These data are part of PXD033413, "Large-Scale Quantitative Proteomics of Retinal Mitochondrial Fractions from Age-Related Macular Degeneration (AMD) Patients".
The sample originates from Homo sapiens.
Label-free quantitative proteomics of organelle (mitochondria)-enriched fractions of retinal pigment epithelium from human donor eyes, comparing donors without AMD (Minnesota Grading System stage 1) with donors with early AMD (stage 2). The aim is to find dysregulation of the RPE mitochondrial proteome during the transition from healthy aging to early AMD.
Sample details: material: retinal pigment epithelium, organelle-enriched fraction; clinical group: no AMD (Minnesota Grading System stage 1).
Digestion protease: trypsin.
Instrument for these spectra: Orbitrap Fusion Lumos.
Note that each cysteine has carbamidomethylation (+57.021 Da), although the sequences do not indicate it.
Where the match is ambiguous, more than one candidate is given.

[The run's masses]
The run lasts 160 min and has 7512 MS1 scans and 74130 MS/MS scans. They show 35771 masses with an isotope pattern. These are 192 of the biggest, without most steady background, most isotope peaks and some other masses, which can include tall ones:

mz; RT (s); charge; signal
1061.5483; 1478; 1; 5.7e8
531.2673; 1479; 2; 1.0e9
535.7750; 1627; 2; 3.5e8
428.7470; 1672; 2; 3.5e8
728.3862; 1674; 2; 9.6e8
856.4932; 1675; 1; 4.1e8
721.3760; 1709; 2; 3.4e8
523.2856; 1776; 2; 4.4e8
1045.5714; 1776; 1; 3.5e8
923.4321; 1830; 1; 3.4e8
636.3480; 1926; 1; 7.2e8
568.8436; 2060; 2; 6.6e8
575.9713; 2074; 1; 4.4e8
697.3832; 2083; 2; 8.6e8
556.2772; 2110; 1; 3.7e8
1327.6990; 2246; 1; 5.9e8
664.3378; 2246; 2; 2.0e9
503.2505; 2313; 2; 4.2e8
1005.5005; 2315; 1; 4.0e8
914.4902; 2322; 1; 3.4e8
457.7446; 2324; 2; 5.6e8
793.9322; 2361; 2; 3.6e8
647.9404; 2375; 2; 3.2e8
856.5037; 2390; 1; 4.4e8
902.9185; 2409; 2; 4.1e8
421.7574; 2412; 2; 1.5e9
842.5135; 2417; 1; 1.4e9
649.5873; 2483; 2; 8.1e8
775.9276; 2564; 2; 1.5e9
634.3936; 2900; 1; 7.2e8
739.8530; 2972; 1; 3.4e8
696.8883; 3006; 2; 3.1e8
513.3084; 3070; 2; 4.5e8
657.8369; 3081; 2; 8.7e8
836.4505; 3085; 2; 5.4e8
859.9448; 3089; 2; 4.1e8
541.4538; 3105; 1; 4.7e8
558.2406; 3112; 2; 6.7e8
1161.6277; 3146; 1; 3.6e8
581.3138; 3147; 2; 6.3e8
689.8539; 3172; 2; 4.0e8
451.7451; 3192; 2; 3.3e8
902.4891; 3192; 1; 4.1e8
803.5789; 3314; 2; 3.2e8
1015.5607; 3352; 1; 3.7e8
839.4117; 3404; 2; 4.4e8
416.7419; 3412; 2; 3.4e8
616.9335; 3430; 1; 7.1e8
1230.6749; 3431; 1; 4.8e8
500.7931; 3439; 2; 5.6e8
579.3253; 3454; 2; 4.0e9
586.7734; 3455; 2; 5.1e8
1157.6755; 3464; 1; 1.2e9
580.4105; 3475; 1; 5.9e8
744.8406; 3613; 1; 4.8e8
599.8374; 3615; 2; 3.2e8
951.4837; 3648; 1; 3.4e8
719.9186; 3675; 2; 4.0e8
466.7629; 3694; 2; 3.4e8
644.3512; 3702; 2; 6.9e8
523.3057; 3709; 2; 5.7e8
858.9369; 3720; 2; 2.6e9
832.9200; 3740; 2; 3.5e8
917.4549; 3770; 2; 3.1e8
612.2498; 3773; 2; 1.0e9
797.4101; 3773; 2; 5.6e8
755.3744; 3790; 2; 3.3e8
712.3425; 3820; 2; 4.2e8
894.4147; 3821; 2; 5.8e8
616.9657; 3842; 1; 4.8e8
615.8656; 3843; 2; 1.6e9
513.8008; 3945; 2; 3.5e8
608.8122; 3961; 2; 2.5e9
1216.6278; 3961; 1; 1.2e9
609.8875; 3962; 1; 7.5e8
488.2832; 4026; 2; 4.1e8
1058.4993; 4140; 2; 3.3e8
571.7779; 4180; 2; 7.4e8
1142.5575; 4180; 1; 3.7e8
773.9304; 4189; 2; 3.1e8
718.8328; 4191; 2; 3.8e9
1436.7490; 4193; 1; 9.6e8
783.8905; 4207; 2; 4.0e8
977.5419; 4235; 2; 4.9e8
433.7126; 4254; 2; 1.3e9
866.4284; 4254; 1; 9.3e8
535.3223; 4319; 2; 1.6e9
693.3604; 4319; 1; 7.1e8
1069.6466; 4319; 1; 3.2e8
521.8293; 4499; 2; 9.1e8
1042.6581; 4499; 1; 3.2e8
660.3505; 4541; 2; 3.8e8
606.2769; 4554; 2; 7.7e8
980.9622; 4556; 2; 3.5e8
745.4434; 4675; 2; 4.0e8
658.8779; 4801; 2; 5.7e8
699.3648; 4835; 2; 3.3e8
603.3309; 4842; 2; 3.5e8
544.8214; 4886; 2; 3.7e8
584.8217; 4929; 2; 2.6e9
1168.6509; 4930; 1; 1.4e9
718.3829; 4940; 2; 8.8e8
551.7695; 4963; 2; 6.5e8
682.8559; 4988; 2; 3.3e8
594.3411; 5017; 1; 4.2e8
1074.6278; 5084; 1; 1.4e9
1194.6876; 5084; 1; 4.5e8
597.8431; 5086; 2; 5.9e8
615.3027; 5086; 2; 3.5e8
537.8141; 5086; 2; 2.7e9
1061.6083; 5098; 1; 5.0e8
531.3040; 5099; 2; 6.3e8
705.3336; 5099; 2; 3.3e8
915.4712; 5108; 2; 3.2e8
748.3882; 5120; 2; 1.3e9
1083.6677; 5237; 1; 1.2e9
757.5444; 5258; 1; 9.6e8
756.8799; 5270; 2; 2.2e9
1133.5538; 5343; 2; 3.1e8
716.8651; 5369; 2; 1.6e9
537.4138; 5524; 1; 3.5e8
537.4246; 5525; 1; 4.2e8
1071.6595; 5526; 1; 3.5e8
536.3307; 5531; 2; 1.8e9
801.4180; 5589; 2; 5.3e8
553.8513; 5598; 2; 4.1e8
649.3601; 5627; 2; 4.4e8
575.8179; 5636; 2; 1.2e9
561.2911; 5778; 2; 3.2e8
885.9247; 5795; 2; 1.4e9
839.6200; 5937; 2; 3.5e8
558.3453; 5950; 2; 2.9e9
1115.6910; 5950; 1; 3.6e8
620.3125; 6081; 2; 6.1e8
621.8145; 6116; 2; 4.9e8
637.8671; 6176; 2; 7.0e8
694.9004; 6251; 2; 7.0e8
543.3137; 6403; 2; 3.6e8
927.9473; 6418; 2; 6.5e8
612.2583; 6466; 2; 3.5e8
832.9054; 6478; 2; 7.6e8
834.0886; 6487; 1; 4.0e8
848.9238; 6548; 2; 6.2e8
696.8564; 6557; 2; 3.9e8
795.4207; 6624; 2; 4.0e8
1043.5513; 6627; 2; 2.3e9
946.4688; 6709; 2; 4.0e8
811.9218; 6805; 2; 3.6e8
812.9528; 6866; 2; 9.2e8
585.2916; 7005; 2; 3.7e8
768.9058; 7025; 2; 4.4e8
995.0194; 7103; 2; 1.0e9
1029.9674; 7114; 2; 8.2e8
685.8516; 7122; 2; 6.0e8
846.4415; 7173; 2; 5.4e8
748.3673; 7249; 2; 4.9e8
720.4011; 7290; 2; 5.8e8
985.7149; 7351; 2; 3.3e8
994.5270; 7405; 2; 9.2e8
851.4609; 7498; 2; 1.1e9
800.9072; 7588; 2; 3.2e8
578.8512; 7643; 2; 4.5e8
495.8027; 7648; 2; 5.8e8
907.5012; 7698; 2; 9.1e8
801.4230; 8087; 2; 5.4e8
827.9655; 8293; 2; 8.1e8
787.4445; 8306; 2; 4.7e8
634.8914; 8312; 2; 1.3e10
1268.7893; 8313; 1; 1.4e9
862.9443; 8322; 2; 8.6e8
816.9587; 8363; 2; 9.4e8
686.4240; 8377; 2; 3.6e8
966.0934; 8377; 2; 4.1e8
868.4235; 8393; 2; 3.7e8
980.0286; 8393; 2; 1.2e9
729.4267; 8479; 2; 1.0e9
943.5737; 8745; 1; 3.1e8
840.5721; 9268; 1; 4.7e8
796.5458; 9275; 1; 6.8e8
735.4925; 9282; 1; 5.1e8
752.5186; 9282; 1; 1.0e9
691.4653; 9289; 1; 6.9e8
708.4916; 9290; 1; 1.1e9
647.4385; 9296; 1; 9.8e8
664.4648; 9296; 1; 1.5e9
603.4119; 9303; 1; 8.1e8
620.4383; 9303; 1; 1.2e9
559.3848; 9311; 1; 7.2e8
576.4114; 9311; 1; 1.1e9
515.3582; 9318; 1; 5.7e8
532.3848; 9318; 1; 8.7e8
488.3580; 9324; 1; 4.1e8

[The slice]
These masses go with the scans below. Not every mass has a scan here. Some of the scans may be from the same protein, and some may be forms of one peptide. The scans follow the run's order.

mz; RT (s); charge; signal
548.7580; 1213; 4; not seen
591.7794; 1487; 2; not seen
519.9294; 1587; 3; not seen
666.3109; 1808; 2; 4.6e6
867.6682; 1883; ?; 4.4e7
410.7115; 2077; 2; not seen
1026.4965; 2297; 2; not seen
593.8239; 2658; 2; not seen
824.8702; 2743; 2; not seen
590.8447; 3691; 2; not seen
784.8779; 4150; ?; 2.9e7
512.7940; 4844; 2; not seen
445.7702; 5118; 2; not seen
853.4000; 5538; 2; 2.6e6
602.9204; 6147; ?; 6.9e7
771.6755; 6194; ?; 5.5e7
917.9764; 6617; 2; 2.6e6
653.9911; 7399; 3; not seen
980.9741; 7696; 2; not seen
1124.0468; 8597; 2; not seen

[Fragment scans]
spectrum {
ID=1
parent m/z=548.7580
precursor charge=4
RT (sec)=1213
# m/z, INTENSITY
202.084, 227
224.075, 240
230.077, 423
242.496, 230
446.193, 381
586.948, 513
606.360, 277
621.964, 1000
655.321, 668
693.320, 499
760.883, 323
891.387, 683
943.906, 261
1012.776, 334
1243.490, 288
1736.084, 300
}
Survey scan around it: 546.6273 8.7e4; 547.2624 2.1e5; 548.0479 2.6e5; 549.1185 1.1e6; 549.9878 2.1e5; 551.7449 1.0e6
Match: NDVSEEKDQKKPENEMSGK 60%; something unlisted 40%
Annotation: a2 = 202.084, b2 = 230.077, y8^2 = 446.193, y16^3 = 621.964, y18^3 = 693.320, y8 = 891.387

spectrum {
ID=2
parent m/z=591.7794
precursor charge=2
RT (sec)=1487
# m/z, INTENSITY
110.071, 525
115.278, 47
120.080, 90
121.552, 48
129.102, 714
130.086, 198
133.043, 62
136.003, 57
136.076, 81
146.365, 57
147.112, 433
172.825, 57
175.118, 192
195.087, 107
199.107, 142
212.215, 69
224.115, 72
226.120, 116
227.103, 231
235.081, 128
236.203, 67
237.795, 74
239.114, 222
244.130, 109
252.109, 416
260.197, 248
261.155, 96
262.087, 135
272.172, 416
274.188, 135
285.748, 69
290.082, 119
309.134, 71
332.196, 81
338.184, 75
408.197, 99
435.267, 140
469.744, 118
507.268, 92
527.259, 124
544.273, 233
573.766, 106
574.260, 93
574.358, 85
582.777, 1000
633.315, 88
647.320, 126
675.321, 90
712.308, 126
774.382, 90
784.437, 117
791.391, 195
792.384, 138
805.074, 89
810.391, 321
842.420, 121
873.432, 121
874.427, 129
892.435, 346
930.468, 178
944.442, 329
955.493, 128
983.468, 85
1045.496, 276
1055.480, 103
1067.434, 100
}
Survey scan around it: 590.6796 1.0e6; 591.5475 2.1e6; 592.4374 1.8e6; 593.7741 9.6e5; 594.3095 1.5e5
Match: EDKYEEEIK 90%
Annotation: y1-18 = 129.102, y1-17 = 130.086, Imm-Y = 136.076, y1 = 147.112, y2 = 260.197, y7^2 = 469.744, y8^2 = 527.259, precursor-18^2 = 582.777, y5 = 647.320, y6-18 = 792.384, y6 = 810.391
Likely interfering peptide: NHGVVMPDANK (2+, m/z 591.29): b2 = 252.109, y2 = 261.155, b4 = 408.197, b5 = 507.268, y5 = 544.273, y7 = 774.382, y9 = 930.468

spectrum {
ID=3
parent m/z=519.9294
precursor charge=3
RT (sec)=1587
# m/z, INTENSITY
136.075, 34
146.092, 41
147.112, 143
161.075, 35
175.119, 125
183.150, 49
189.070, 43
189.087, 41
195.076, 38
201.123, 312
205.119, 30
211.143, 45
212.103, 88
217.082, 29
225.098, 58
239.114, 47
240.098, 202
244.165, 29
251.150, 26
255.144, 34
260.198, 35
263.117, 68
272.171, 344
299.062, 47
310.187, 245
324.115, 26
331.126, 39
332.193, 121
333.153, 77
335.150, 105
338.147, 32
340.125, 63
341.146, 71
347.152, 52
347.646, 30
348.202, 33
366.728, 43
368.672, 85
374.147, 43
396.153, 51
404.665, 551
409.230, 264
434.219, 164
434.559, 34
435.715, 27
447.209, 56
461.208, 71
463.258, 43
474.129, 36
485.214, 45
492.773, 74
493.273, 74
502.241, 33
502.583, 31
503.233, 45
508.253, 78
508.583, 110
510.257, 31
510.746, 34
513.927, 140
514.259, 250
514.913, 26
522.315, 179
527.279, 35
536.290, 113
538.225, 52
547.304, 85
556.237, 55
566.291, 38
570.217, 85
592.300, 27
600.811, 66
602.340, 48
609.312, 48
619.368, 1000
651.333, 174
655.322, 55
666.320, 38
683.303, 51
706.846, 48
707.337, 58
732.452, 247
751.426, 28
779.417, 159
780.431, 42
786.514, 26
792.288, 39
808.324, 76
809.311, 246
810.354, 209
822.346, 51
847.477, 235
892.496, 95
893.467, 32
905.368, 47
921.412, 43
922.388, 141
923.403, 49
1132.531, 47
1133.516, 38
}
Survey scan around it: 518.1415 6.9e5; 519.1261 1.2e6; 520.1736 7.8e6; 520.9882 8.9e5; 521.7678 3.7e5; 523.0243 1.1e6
Match: QQTESHDLPLHPR 99%
Annotation: y1 = 175.119, int. LP-28 = 183.150, int. ES-28 = 189.087, y3^2 = 205.119, int. LP = 211.143, int. ES = 217.082, int. SH = 225.098, b2-18 = 239.114, b2-17 = 240.098, int. LH = 251.150, y2-17 = 255.144, y2 = 272.171, y5^2 = 310.187, int. SHD = 340.125, b3-17 = 341.146, b6-18^2 = 347.152, b6-17^2 = 347.646, int. PLH = 348.202, y6^2 = 366.728, b7-18^2 = 404.665, y3 = 409.230, y11^3 = 434.559, b8-18^2 = 461.208, y8^2 = 492.773, y8^2 iso1 = 493.273, precursor-18^3 = 513.927, precursor-17^3 = 514.259, y4 = 522.315, y9-18^2 = 527.279, y9^2 = 536.290, b5-18 = 556.237, y10-17^2 = 592.300, y10^2 = 600.811, y5-17 = 602.340, y5 = 619.368, y11^2 = 651.333, y12-17^2 = 706.846, y6 = 732.452, b7-18 = 808.324, b7-17 = 809.311, y7 = 847.477, b8-18 = 921.412, b8-17 = 922.388, b10-17 = 1132.531

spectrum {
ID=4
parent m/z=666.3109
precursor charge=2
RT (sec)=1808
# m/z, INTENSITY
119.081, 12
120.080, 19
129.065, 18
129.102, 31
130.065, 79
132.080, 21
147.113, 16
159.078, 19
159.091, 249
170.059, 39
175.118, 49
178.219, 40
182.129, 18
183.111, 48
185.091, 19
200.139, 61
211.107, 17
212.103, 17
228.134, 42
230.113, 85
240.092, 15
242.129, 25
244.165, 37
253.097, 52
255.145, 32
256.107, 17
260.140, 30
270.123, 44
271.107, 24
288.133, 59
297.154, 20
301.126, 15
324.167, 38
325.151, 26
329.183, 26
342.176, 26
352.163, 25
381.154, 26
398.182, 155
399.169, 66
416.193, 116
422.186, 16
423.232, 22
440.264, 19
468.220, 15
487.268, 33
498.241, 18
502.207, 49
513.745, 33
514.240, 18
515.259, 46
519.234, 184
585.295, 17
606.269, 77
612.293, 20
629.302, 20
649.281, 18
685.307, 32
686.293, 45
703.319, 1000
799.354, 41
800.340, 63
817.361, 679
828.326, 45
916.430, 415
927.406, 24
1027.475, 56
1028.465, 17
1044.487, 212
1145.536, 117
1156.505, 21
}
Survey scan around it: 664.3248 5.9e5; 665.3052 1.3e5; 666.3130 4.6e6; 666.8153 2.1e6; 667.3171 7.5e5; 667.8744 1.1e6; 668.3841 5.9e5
Match: WTQVNPSPSCR 99%
Annotation: Imm-W = 159.091, y1 = 175.118, int. PS = 185.091, int. QV-28 = 200.139, int. NP = 212.103, int. QV = 228.134, int. TQ = 230.113, a2 = 260.140, b2-18 = 270.123, b2 = 288.133, int. TQV = 329.183, int. QVN = 342.176, y6^2 = 352.163, b3-18 = 398.182, b3-17 = 399.169, b3 = 416.193, y3 = 422.186, a4 = 487.268, y4-17 = 502.207, y9-18^2 = 513.745, y9-17^2 = 514.240, b4 = 515.259, y4 = 519.234, y5 = 606.269, b5 = 629.302, y6-18 = 685.307, y6-17 = 686.293, y6 = 703.319, y7-18 = 799.354, y7-17 = 800.340, y7 = 817.361, y8 = 916.430, y9 = 1044.487, y10 = 1145.536

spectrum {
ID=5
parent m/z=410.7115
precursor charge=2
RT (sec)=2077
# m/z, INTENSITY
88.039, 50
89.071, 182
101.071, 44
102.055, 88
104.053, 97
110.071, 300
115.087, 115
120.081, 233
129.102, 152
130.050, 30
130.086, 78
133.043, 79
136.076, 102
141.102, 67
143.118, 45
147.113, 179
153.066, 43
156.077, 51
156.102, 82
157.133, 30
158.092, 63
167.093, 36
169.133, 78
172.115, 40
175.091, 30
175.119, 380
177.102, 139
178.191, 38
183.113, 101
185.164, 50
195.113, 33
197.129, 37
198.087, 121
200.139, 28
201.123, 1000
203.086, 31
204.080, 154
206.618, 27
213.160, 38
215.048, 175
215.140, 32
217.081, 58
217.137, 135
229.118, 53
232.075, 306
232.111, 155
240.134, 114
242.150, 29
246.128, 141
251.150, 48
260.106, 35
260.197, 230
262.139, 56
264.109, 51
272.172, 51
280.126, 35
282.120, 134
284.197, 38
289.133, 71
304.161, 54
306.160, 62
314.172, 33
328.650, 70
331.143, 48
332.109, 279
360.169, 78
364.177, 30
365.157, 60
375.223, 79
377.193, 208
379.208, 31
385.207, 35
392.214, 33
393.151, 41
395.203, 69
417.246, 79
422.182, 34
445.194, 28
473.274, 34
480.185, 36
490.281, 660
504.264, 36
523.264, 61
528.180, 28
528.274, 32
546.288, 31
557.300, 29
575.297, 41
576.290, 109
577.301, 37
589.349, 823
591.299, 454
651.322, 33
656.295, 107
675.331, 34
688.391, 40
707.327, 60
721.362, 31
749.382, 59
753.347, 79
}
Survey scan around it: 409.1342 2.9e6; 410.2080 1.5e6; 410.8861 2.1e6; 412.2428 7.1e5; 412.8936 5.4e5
Match: ACVIAMR 99%
Annotation: Imm-M = 104.053, Imm-C(cam) = 133.043, y1-17 = 158.092, y1 = 175.119, a2 = 204.080, b2 = 232.075, int. VIA = 284.197, y2-17 = 289.133, y2 = 306.160, b3 = 331.143, y3-17 = 360.169, y3 = 377.193, y4 = 490.281, y5 = 589.349, y6 = 749.382

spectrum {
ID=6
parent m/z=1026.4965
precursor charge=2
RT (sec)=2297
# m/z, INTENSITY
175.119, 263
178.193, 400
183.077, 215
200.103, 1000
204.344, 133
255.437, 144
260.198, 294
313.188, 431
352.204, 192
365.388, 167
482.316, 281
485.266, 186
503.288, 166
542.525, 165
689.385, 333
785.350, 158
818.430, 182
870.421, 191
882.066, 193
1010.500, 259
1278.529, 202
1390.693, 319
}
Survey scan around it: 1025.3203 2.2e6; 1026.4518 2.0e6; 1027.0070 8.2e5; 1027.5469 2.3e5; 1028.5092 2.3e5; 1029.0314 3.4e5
Match: AQLADYSDQNKESVQDLK 90%
Annotation: b2-17 = 183.077, b2 = 200.103, y2 = 260.198, b3 = 313.188, y4-18 = 485.266, y4 = 503.288, y6 = 689.385, y7 = 818.430, y15^2 = 870.421, y12 = 1390.693

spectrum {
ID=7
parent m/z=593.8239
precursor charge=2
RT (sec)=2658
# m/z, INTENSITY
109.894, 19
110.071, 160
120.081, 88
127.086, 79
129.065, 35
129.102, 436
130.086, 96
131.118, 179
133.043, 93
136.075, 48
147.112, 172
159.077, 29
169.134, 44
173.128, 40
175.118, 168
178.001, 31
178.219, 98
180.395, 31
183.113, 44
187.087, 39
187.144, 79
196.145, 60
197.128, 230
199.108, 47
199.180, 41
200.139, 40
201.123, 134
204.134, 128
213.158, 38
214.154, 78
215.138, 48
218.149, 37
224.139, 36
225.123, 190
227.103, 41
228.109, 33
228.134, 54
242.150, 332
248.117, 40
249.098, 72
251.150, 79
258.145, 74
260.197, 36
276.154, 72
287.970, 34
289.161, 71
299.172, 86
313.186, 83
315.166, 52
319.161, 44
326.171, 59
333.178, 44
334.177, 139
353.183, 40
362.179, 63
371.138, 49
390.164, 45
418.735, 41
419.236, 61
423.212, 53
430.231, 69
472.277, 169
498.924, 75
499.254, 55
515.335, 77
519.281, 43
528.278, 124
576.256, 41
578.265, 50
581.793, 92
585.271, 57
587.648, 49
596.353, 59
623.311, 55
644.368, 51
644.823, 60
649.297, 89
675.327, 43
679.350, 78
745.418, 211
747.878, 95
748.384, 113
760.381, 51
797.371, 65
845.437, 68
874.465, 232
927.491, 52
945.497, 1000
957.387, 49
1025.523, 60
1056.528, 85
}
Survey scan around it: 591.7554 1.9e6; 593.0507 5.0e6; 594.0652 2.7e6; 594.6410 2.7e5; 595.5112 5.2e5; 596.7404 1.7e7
Match: LQAETELINR 99%
Annotation: y1 = 175.118, a2 = 214.154, b2-18 = 224.139, b2-17 = 225.123, b2 = 242.150, y2 = 289.161, b3 = 313.186, y9-18^2 = 528.278, y5 = 644.368, y6 = 745.418, y7 = 874.465, y8-18 = 927.491, y8 = 945.497, y9-17 = 1056.528

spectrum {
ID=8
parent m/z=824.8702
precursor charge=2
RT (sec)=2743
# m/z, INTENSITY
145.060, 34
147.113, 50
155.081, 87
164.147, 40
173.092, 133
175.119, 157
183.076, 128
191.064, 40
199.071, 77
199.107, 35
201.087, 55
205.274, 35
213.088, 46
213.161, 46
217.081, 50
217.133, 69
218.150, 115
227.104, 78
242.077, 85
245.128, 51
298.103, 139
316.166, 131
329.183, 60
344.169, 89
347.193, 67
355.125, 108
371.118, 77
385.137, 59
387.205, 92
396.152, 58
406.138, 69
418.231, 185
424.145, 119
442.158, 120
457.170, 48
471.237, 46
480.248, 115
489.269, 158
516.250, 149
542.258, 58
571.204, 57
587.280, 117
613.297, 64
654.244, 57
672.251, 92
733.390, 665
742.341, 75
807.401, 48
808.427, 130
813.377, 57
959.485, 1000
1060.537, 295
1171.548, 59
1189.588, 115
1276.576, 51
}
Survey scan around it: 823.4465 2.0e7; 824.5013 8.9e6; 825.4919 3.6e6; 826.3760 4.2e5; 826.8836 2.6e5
Match: EADGSETPEPFAAEAK 99%
Annotation: int. GS = 145.060, y1 = 147.113, a2 = 173.092, b2-18 = 183.076, int. SE-18 = 199.071, int. TP = 199.107, b2 = 201.087, int. SE = 217.081, int. PF-28 = 217.133, y2 = 218.150, int. PE = 227.104, int. PF = 245.128, b3-18 = 298.103, int. PFA = 316.166, y3-18 = 329.183, y3 = 347.193, b4-18 = 355.125, int. PFAA = 387.205, y4 = 418.231, b5-18 = 442.158, y9-18^2 = 471.237, y9^2 = 480.248, y5 = 489.269, int. PFAAE = 516.250, b6-18 = 571.204, int. PFAAEA = 587.280, int. PEPFAA = 613.297, b7-18 = 672.251, y7 = 733.390, y9 = 959.485, y10 = 1060.537, y11 = 1189.588

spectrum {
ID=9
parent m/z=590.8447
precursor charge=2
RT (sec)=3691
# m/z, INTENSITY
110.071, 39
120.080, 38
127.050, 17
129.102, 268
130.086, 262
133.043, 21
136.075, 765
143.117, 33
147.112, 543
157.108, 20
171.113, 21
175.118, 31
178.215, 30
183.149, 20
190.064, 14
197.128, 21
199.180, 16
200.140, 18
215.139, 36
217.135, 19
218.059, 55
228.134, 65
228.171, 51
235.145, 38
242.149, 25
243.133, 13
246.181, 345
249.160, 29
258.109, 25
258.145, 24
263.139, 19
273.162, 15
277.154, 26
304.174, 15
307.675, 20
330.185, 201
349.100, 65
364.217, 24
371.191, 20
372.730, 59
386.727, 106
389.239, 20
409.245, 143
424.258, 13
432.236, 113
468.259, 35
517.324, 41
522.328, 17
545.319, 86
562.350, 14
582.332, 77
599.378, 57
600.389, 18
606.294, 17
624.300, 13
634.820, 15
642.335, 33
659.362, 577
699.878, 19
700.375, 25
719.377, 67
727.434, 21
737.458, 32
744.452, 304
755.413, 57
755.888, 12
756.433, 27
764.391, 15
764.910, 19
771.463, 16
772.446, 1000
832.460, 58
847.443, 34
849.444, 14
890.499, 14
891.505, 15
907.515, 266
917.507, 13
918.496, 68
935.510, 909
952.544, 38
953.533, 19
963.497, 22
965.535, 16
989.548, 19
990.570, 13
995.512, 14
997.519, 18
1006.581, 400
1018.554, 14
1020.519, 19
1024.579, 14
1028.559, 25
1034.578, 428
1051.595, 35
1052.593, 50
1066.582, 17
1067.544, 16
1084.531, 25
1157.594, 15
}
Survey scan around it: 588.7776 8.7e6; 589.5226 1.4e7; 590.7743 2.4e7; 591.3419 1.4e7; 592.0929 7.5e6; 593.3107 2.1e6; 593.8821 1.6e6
Match: RFQINIYVK 99%
Annotation: Imm-F = 120.080, y1-18 = 129.102, y1-17 = 130.086, Imm-Y = 136.075, y1 = 147.112, int. IN-28 = 200.140, int. IN = 228.134, y2-18 = 228.171, int. YV-28 = 235.145, int. QI = 242.149, y2 = 246.181, int. IY-28 = 249.160, int. YV = 263.139, b4^2 = 273.162, int. IY = 277.154, b2 = 304.174, b5^2 = 330.185, b6^2 = 386.727, y3 = 409.245, b3 = 432.236, b7^2 = 468.259, a4 = 517.324, y4 = 522.328, b4 = 545.319, precursor-17^2 = 582.332, b5-17 = 642.335, b5 = 659.362, a6 = 744.452, b6-17 = 755.413, b6 = 772.446, a7 = 907.515, b7-18 = 917.507, b7 = 935.510, a8 = 1006.581, y8 = 1024.579, b8 = 1034.578

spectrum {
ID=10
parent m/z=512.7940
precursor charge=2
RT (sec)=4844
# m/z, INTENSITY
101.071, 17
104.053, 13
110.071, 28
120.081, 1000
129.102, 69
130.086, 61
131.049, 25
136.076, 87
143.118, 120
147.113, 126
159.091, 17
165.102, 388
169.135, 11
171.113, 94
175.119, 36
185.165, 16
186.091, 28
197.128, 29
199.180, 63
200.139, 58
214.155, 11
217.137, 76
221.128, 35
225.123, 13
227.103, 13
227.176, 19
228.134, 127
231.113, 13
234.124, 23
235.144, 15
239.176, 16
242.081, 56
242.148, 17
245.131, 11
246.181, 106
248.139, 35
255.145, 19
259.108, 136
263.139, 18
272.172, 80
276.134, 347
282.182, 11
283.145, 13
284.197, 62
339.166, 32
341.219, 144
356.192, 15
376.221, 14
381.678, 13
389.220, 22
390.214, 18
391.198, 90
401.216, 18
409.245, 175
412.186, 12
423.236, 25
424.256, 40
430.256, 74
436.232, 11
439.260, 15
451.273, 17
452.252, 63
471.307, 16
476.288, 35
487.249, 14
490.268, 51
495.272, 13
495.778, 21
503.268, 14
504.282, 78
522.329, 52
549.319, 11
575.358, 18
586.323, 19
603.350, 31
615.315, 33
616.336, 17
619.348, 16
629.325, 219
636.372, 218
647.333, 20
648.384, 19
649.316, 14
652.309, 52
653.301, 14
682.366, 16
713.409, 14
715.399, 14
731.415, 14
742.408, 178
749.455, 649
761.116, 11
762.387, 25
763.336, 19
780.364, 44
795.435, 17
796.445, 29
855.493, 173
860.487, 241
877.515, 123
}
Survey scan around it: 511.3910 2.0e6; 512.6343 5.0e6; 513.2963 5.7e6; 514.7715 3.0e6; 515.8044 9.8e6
Relative to scan 9, the neutral mass is about 156.10 Da lighter. Shared peaks include that scan's y1, y2, y3 and y4. Shifted by that mass: that scan's b3 to 276.134 (b2 here), b4 to 389.220 (b3 here).
Match: FQINIYVK 99%
Annotation: Imm-Q = 101.071, Imm-F = 120.081, y1-18 = 129.102, y1-17 = 130.086, Imm-Y = 136.076, y1 = 147.113, int. IN-28 = 200.139, int. QI-28 = 214.155, int. IN = 228.134, int. YV-28 = 235.144, int. QI = 242.148, y2 = 246.181, a2 = 248.139, b2-17 = 259.108, int. YV = 263.139, b2 = 276.134, int. INI = 341.219, int. QIN = 356.192, int. IYV = 376.221, b3 = 389.220, int. NIY = 391.198, y3 = 409.245, y7^2 = 439.260, int. NIYV = 490.268, precursor-17^2 = 504.282, y4 = 522.329, y5-17 = 619.348, y5 = 636.372, y6 = 749.455, b6-17 = 762.387, y7-17 = 860.487, y7 = 877.515
Likely interfering peptide: AVLLDLEPR (2+, m/z 513.30): b2 = 171.113, y1 = 175.119, y2 = 272.172, b3 = 284.197, y3 = 401.216, y5 = 629.325, y6 = 742.408, y7 = 855.493

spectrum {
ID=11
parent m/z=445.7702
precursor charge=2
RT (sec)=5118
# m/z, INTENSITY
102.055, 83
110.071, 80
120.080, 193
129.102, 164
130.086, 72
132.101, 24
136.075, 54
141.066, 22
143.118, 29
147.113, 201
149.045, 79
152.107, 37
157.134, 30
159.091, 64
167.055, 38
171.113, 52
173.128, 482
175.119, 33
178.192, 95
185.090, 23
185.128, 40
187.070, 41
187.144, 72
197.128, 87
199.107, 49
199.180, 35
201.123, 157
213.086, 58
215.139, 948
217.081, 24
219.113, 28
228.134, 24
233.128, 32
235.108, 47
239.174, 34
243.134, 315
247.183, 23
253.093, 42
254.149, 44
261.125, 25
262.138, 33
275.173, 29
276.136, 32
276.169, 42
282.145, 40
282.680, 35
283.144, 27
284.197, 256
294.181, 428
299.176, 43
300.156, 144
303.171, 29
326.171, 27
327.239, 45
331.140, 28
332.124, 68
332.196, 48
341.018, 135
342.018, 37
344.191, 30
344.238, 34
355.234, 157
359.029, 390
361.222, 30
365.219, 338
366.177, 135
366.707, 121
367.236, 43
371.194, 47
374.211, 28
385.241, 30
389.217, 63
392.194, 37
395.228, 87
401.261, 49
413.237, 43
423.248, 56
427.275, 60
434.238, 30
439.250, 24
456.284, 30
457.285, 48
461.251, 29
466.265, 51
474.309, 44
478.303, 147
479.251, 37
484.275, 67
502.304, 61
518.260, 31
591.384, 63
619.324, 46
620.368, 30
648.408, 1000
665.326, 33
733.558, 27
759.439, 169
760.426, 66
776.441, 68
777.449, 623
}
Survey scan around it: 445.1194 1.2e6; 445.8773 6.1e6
Match: LEGLLAFK 99%
Annotation: Imm-E = 102.055, Imm-F = 120.080, y1-18 = 129.102, y1-17 = 130.086, int. GL-28 = 143.118, y1 = 147.113, int. LA-28 = 157.134, int. GL = 171.113, int. LA = 185.128, int. EG = 187.070, a2 = 215.139, int. AF = 219.113, b2 = 243.134, y2-18 = 276.169, b3-18 = 282.145, int. GLL = 284.197, y2 = 294.181, b3 = 300.156, int. LAF = 332.196, int. GLLA = 355.234, y3 = 365.219, b4-18 = 395.228, b4 = 413.237, y4 = 478.303, y5 = 591.384, y6 = 648.408, y7-18 = 759.439, y7-17 = 760.426, y7 = 777.449

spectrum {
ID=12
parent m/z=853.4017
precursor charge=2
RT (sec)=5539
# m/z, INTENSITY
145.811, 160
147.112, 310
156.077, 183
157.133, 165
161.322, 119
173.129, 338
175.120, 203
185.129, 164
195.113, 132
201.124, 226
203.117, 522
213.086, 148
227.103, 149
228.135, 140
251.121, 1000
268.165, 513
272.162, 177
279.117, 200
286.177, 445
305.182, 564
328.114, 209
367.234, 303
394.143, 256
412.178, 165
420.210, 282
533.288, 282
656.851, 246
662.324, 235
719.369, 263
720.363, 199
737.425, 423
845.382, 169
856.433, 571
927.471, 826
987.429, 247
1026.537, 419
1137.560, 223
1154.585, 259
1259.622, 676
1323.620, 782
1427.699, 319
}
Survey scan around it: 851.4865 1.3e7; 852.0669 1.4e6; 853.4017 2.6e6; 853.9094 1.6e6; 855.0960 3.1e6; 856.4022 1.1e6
Match: FMDSAQVAHWLDGTK 99%
Annotation: y1 = 147.112, int. QV = 228.135, a2 = 251.121, b2 = 279.117, y3 = 305.182, b3 = 394.143, y4 = 420.210, y5 = 533.288, y6 = 719.369, y7 = 856.433, y8 = 927.471, b9 = 987.429, y9 = 1026.537, y10-17 = 1137.560, y10 = 1154.585, y13 = 1427.699

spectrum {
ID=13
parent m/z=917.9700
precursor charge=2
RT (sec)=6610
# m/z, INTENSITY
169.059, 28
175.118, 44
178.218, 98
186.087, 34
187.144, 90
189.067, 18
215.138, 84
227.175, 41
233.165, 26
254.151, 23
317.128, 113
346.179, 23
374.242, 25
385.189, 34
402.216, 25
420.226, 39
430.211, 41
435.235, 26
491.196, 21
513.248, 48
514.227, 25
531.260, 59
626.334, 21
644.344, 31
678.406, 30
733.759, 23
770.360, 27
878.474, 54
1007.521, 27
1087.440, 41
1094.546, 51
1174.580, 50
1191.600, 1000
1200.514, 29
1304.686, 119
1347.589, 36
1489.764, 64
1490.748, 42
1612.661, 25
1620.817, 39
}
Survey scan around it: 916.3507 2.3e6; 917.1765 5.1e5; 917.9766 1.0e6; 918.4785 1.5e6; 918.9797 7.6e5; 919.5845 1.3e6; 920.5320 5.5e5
Match: TLMGQIPSEAELNYLR 99%
Annotation: y1 = 175.118, int. GQ = 186.087, a2 = 187.144, int. MG = 189.067, b2 = 215.138, int. MGQ = 317.128, b3 = 346.179, b4-18 = 385.189, int. LMGQ = 430.211, b5-18 = 513.248, b5 = 531.260, b6-18 = 626.334, b6 = 644.344, y7 = 878.474, y8 = 1007.521, y9 = 1094.546, y10-17 = 1174.580, y10 = 1191.600, y11 = 1304.686, y13 = 1489.764, y14 = 1620.817

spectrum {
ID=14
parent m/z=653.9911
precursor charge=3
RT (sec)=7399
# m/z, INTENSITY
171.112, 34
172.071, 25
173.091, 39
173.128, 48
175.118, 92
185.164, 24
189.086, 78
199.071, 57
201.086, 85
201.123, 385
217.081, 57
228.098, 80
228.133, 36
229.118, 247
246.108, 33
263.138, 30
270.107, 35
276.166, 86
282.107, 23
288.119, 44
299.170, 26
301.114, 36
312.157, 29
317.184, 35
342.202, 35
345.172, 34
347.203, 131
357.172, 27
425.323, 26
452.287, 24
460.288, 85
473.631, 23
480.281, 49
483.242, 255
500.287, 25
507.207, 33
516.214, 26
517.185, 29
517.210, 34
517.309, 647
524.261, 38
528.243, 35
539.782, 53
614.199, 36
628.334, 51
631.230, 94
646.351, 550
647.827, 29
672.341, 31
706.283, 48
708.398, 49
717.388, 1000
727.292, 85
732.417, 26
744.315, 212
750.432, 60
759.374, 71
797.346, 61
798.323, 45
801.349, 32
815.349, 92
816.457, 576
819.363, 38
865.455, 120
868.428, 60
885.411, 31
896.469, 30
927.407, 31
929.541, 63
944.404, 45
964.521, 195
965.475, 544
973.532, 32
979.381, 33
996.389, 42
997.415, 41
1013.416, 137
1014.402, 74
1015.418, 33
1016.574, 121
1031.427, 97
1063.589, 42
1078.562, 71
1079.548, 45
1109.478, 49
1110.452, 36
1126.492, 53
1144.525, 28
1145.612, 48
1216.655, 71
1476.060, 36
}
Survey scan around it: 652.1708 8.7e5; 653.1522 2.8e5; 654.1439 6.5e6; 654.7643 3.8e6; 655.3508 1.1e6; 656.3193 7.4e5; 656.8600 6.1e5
Match: DTNGENIAESLVAEGLATR 99%
Annotation: int. VA = 171.112, int. NG = 172.071, int. AT = 173.091, int. SL-28 = 173.128, y1 = 175.118, a2 = 189.086, b2-18 = 199.071, int. AE = 201.086, int. SL = 201.123, b2 = 217.081, int. NI = 228.133, int. AES-18 = 270.107, y2 = 276.166, int. AES = 288.119, int. NIA = 299.170, int. NGE = 301.114, y3 = 347.203, y4 = 460.288, y5-17 = 500.287, b5 = 517.185, y5 = 517.309, b6-17 = 614.199, y6-18 = 628.334, b6 = 631.230, y6 = 646.351, y7 = 717.388, b7-17 = 727.292, b7 = 744.315, b8-18 = 797.346, b8-17 = 798.323, b8 = 815.349, y8 = 816.457, y9 = 929.541, b9 = 944.404, b10-18 = 1013.416, b10-17 = 1014.402, y10 = 1016.574, b10 = 1031.427, b11-18 = 1126.492, y11 = 1145.612, y12 = 1216.655
Likely interfering peptide: SSAVVDLLYWR (2+, m/z 654.85): b3 = 246.108, y3 = 524.261, y5 = 750.432, y6 = 865.455, y7 = 964.521, y8 = 1063.589

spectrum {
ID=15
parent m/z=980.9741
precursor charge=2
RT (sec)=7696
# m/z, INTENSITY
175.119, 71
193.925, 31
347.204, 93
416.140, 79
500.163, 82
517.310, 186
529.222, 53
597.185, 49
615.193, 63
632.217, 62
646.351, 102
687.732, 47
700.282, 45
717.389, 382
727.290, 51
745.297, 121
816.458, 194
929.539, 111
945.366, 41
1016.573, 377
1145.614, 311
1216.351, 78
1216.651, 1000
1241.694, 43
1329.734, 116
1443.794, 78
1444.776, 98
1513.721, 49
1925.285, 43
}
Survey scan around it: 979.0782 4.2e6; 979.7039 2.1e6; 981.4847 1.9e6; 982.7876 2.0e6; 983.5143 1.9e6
Against scan 14, the neutral mass is about 0.98 Da heavier. The peaks in common include that scan's y5, y6, y7, y8, y9, y10, y11 and y12. Shifted by that mass: that scan's b6 to 632.217, b7 to 745.297.
Match: DTN(+0.98)GENIAESLVAEGLATR 95%
Annotation: y1 = 175.119, y3 = 347.204, int. N(+0.98)GEN = 416.140, b5-18 = 500.163, y5 = 517.310, b6-17 = 615.193, b6 = 632.217, y6 = 646.351, y7 = 717.389, b7-18 = 727.290, b7 = 745.297, y8 = 816.458, y9 = 929.539, y10 = 1016.573, y11 = 1145.614, y12 = 1216.651, y13 = 1329.734, y14 = 1443.794

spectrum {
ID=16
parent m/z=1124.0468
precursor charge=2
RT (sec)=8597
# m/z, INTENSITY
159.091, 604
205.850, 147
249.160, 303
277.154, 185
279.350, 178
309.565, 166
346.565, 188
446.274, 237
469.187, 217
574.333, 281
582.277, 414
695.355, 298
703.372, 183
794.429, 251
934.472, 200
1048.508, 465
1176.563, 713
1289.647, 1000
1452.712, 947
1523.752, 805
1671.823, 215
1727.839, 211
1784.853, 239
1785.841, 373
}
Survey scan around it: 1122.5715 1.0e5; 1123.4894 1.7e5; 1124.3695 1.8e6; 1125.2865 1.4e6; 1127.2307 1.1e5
Match: YIWGGFAYLQDMVEQGITR 99%
Annotation: Imm-W = 159.091, a2 = 249.160, b2 = 277.154, y4 = 446.274, y5 = 574.333, y6 = 703.372, y9 = 1048.508, y10 = 1176.563, y11 = 1289.647, y12 = 1452.712, y13 = 1523.752, y15 = 1727.839, y16 = 1784.853

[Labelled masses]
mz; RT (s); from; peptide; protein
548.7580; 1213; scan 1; NDVSEEKDQKKPENEMSGK (uncertain); LIMCH1, if the peptide is right
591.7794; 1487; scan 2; EDKYEEEIK; -
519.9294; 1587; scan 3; QQTESHDLPLHPR; ABCA4
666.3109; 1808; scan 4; WTQVNPSPSCR; ABCA4
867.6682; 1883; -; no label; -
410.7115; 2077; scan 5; ACVIAMR; ACOX2
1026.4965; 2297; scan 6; AQLADYSDQNKESVQDLK; STXBP4
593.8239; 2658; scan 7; LQAETELINR; VAV3
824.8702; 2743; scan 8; EADGSETPEPFAAEAK; SND1
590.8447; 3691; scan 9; RFQINIYVK; SCARB2
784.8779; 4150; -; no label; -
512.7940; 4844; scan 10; FQINIYVK; SCARB2
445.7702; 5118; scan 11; LEGLLAFK; AUH
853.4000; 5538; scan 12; FMDSAQVAHWLDGTK; EPB41L5
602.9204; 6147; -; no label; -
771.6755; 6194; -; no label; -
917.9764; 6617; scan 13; TLMGQIPSEAELNYLR; EPB41L4A
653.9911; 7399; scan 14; DTNGENIAESLVAEGLATR; SND1
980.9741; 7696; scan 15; DTN(+0.98)GENIAESLVAEGLATR; SND1
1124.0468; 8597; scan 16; YIWGGFAYLQDMVEQGITR; ABCA4

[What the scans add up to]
- Scans 3, 4 and 16: 3 peptides of Retinal-specific phospholipid-transporting ATPase ABCA4 (ABCA4, P78363). These scans cover residues 603-621, 1479-1489 and 2251-2263 of its 2273 residues.
- Scans 8, 14 and 15: 2 peptides of Staphylococcal nuclease domain-containing protein 1 (SND1, Q7KZF4). These scans cover residues 117-135 and 234-249 of its 910 residues.
- Scans 9 and 10: 2 peptides of Lysosome membrane protein 2 (SCARB2, Q14108). These scans cover residues 382-390 of its 478 residues.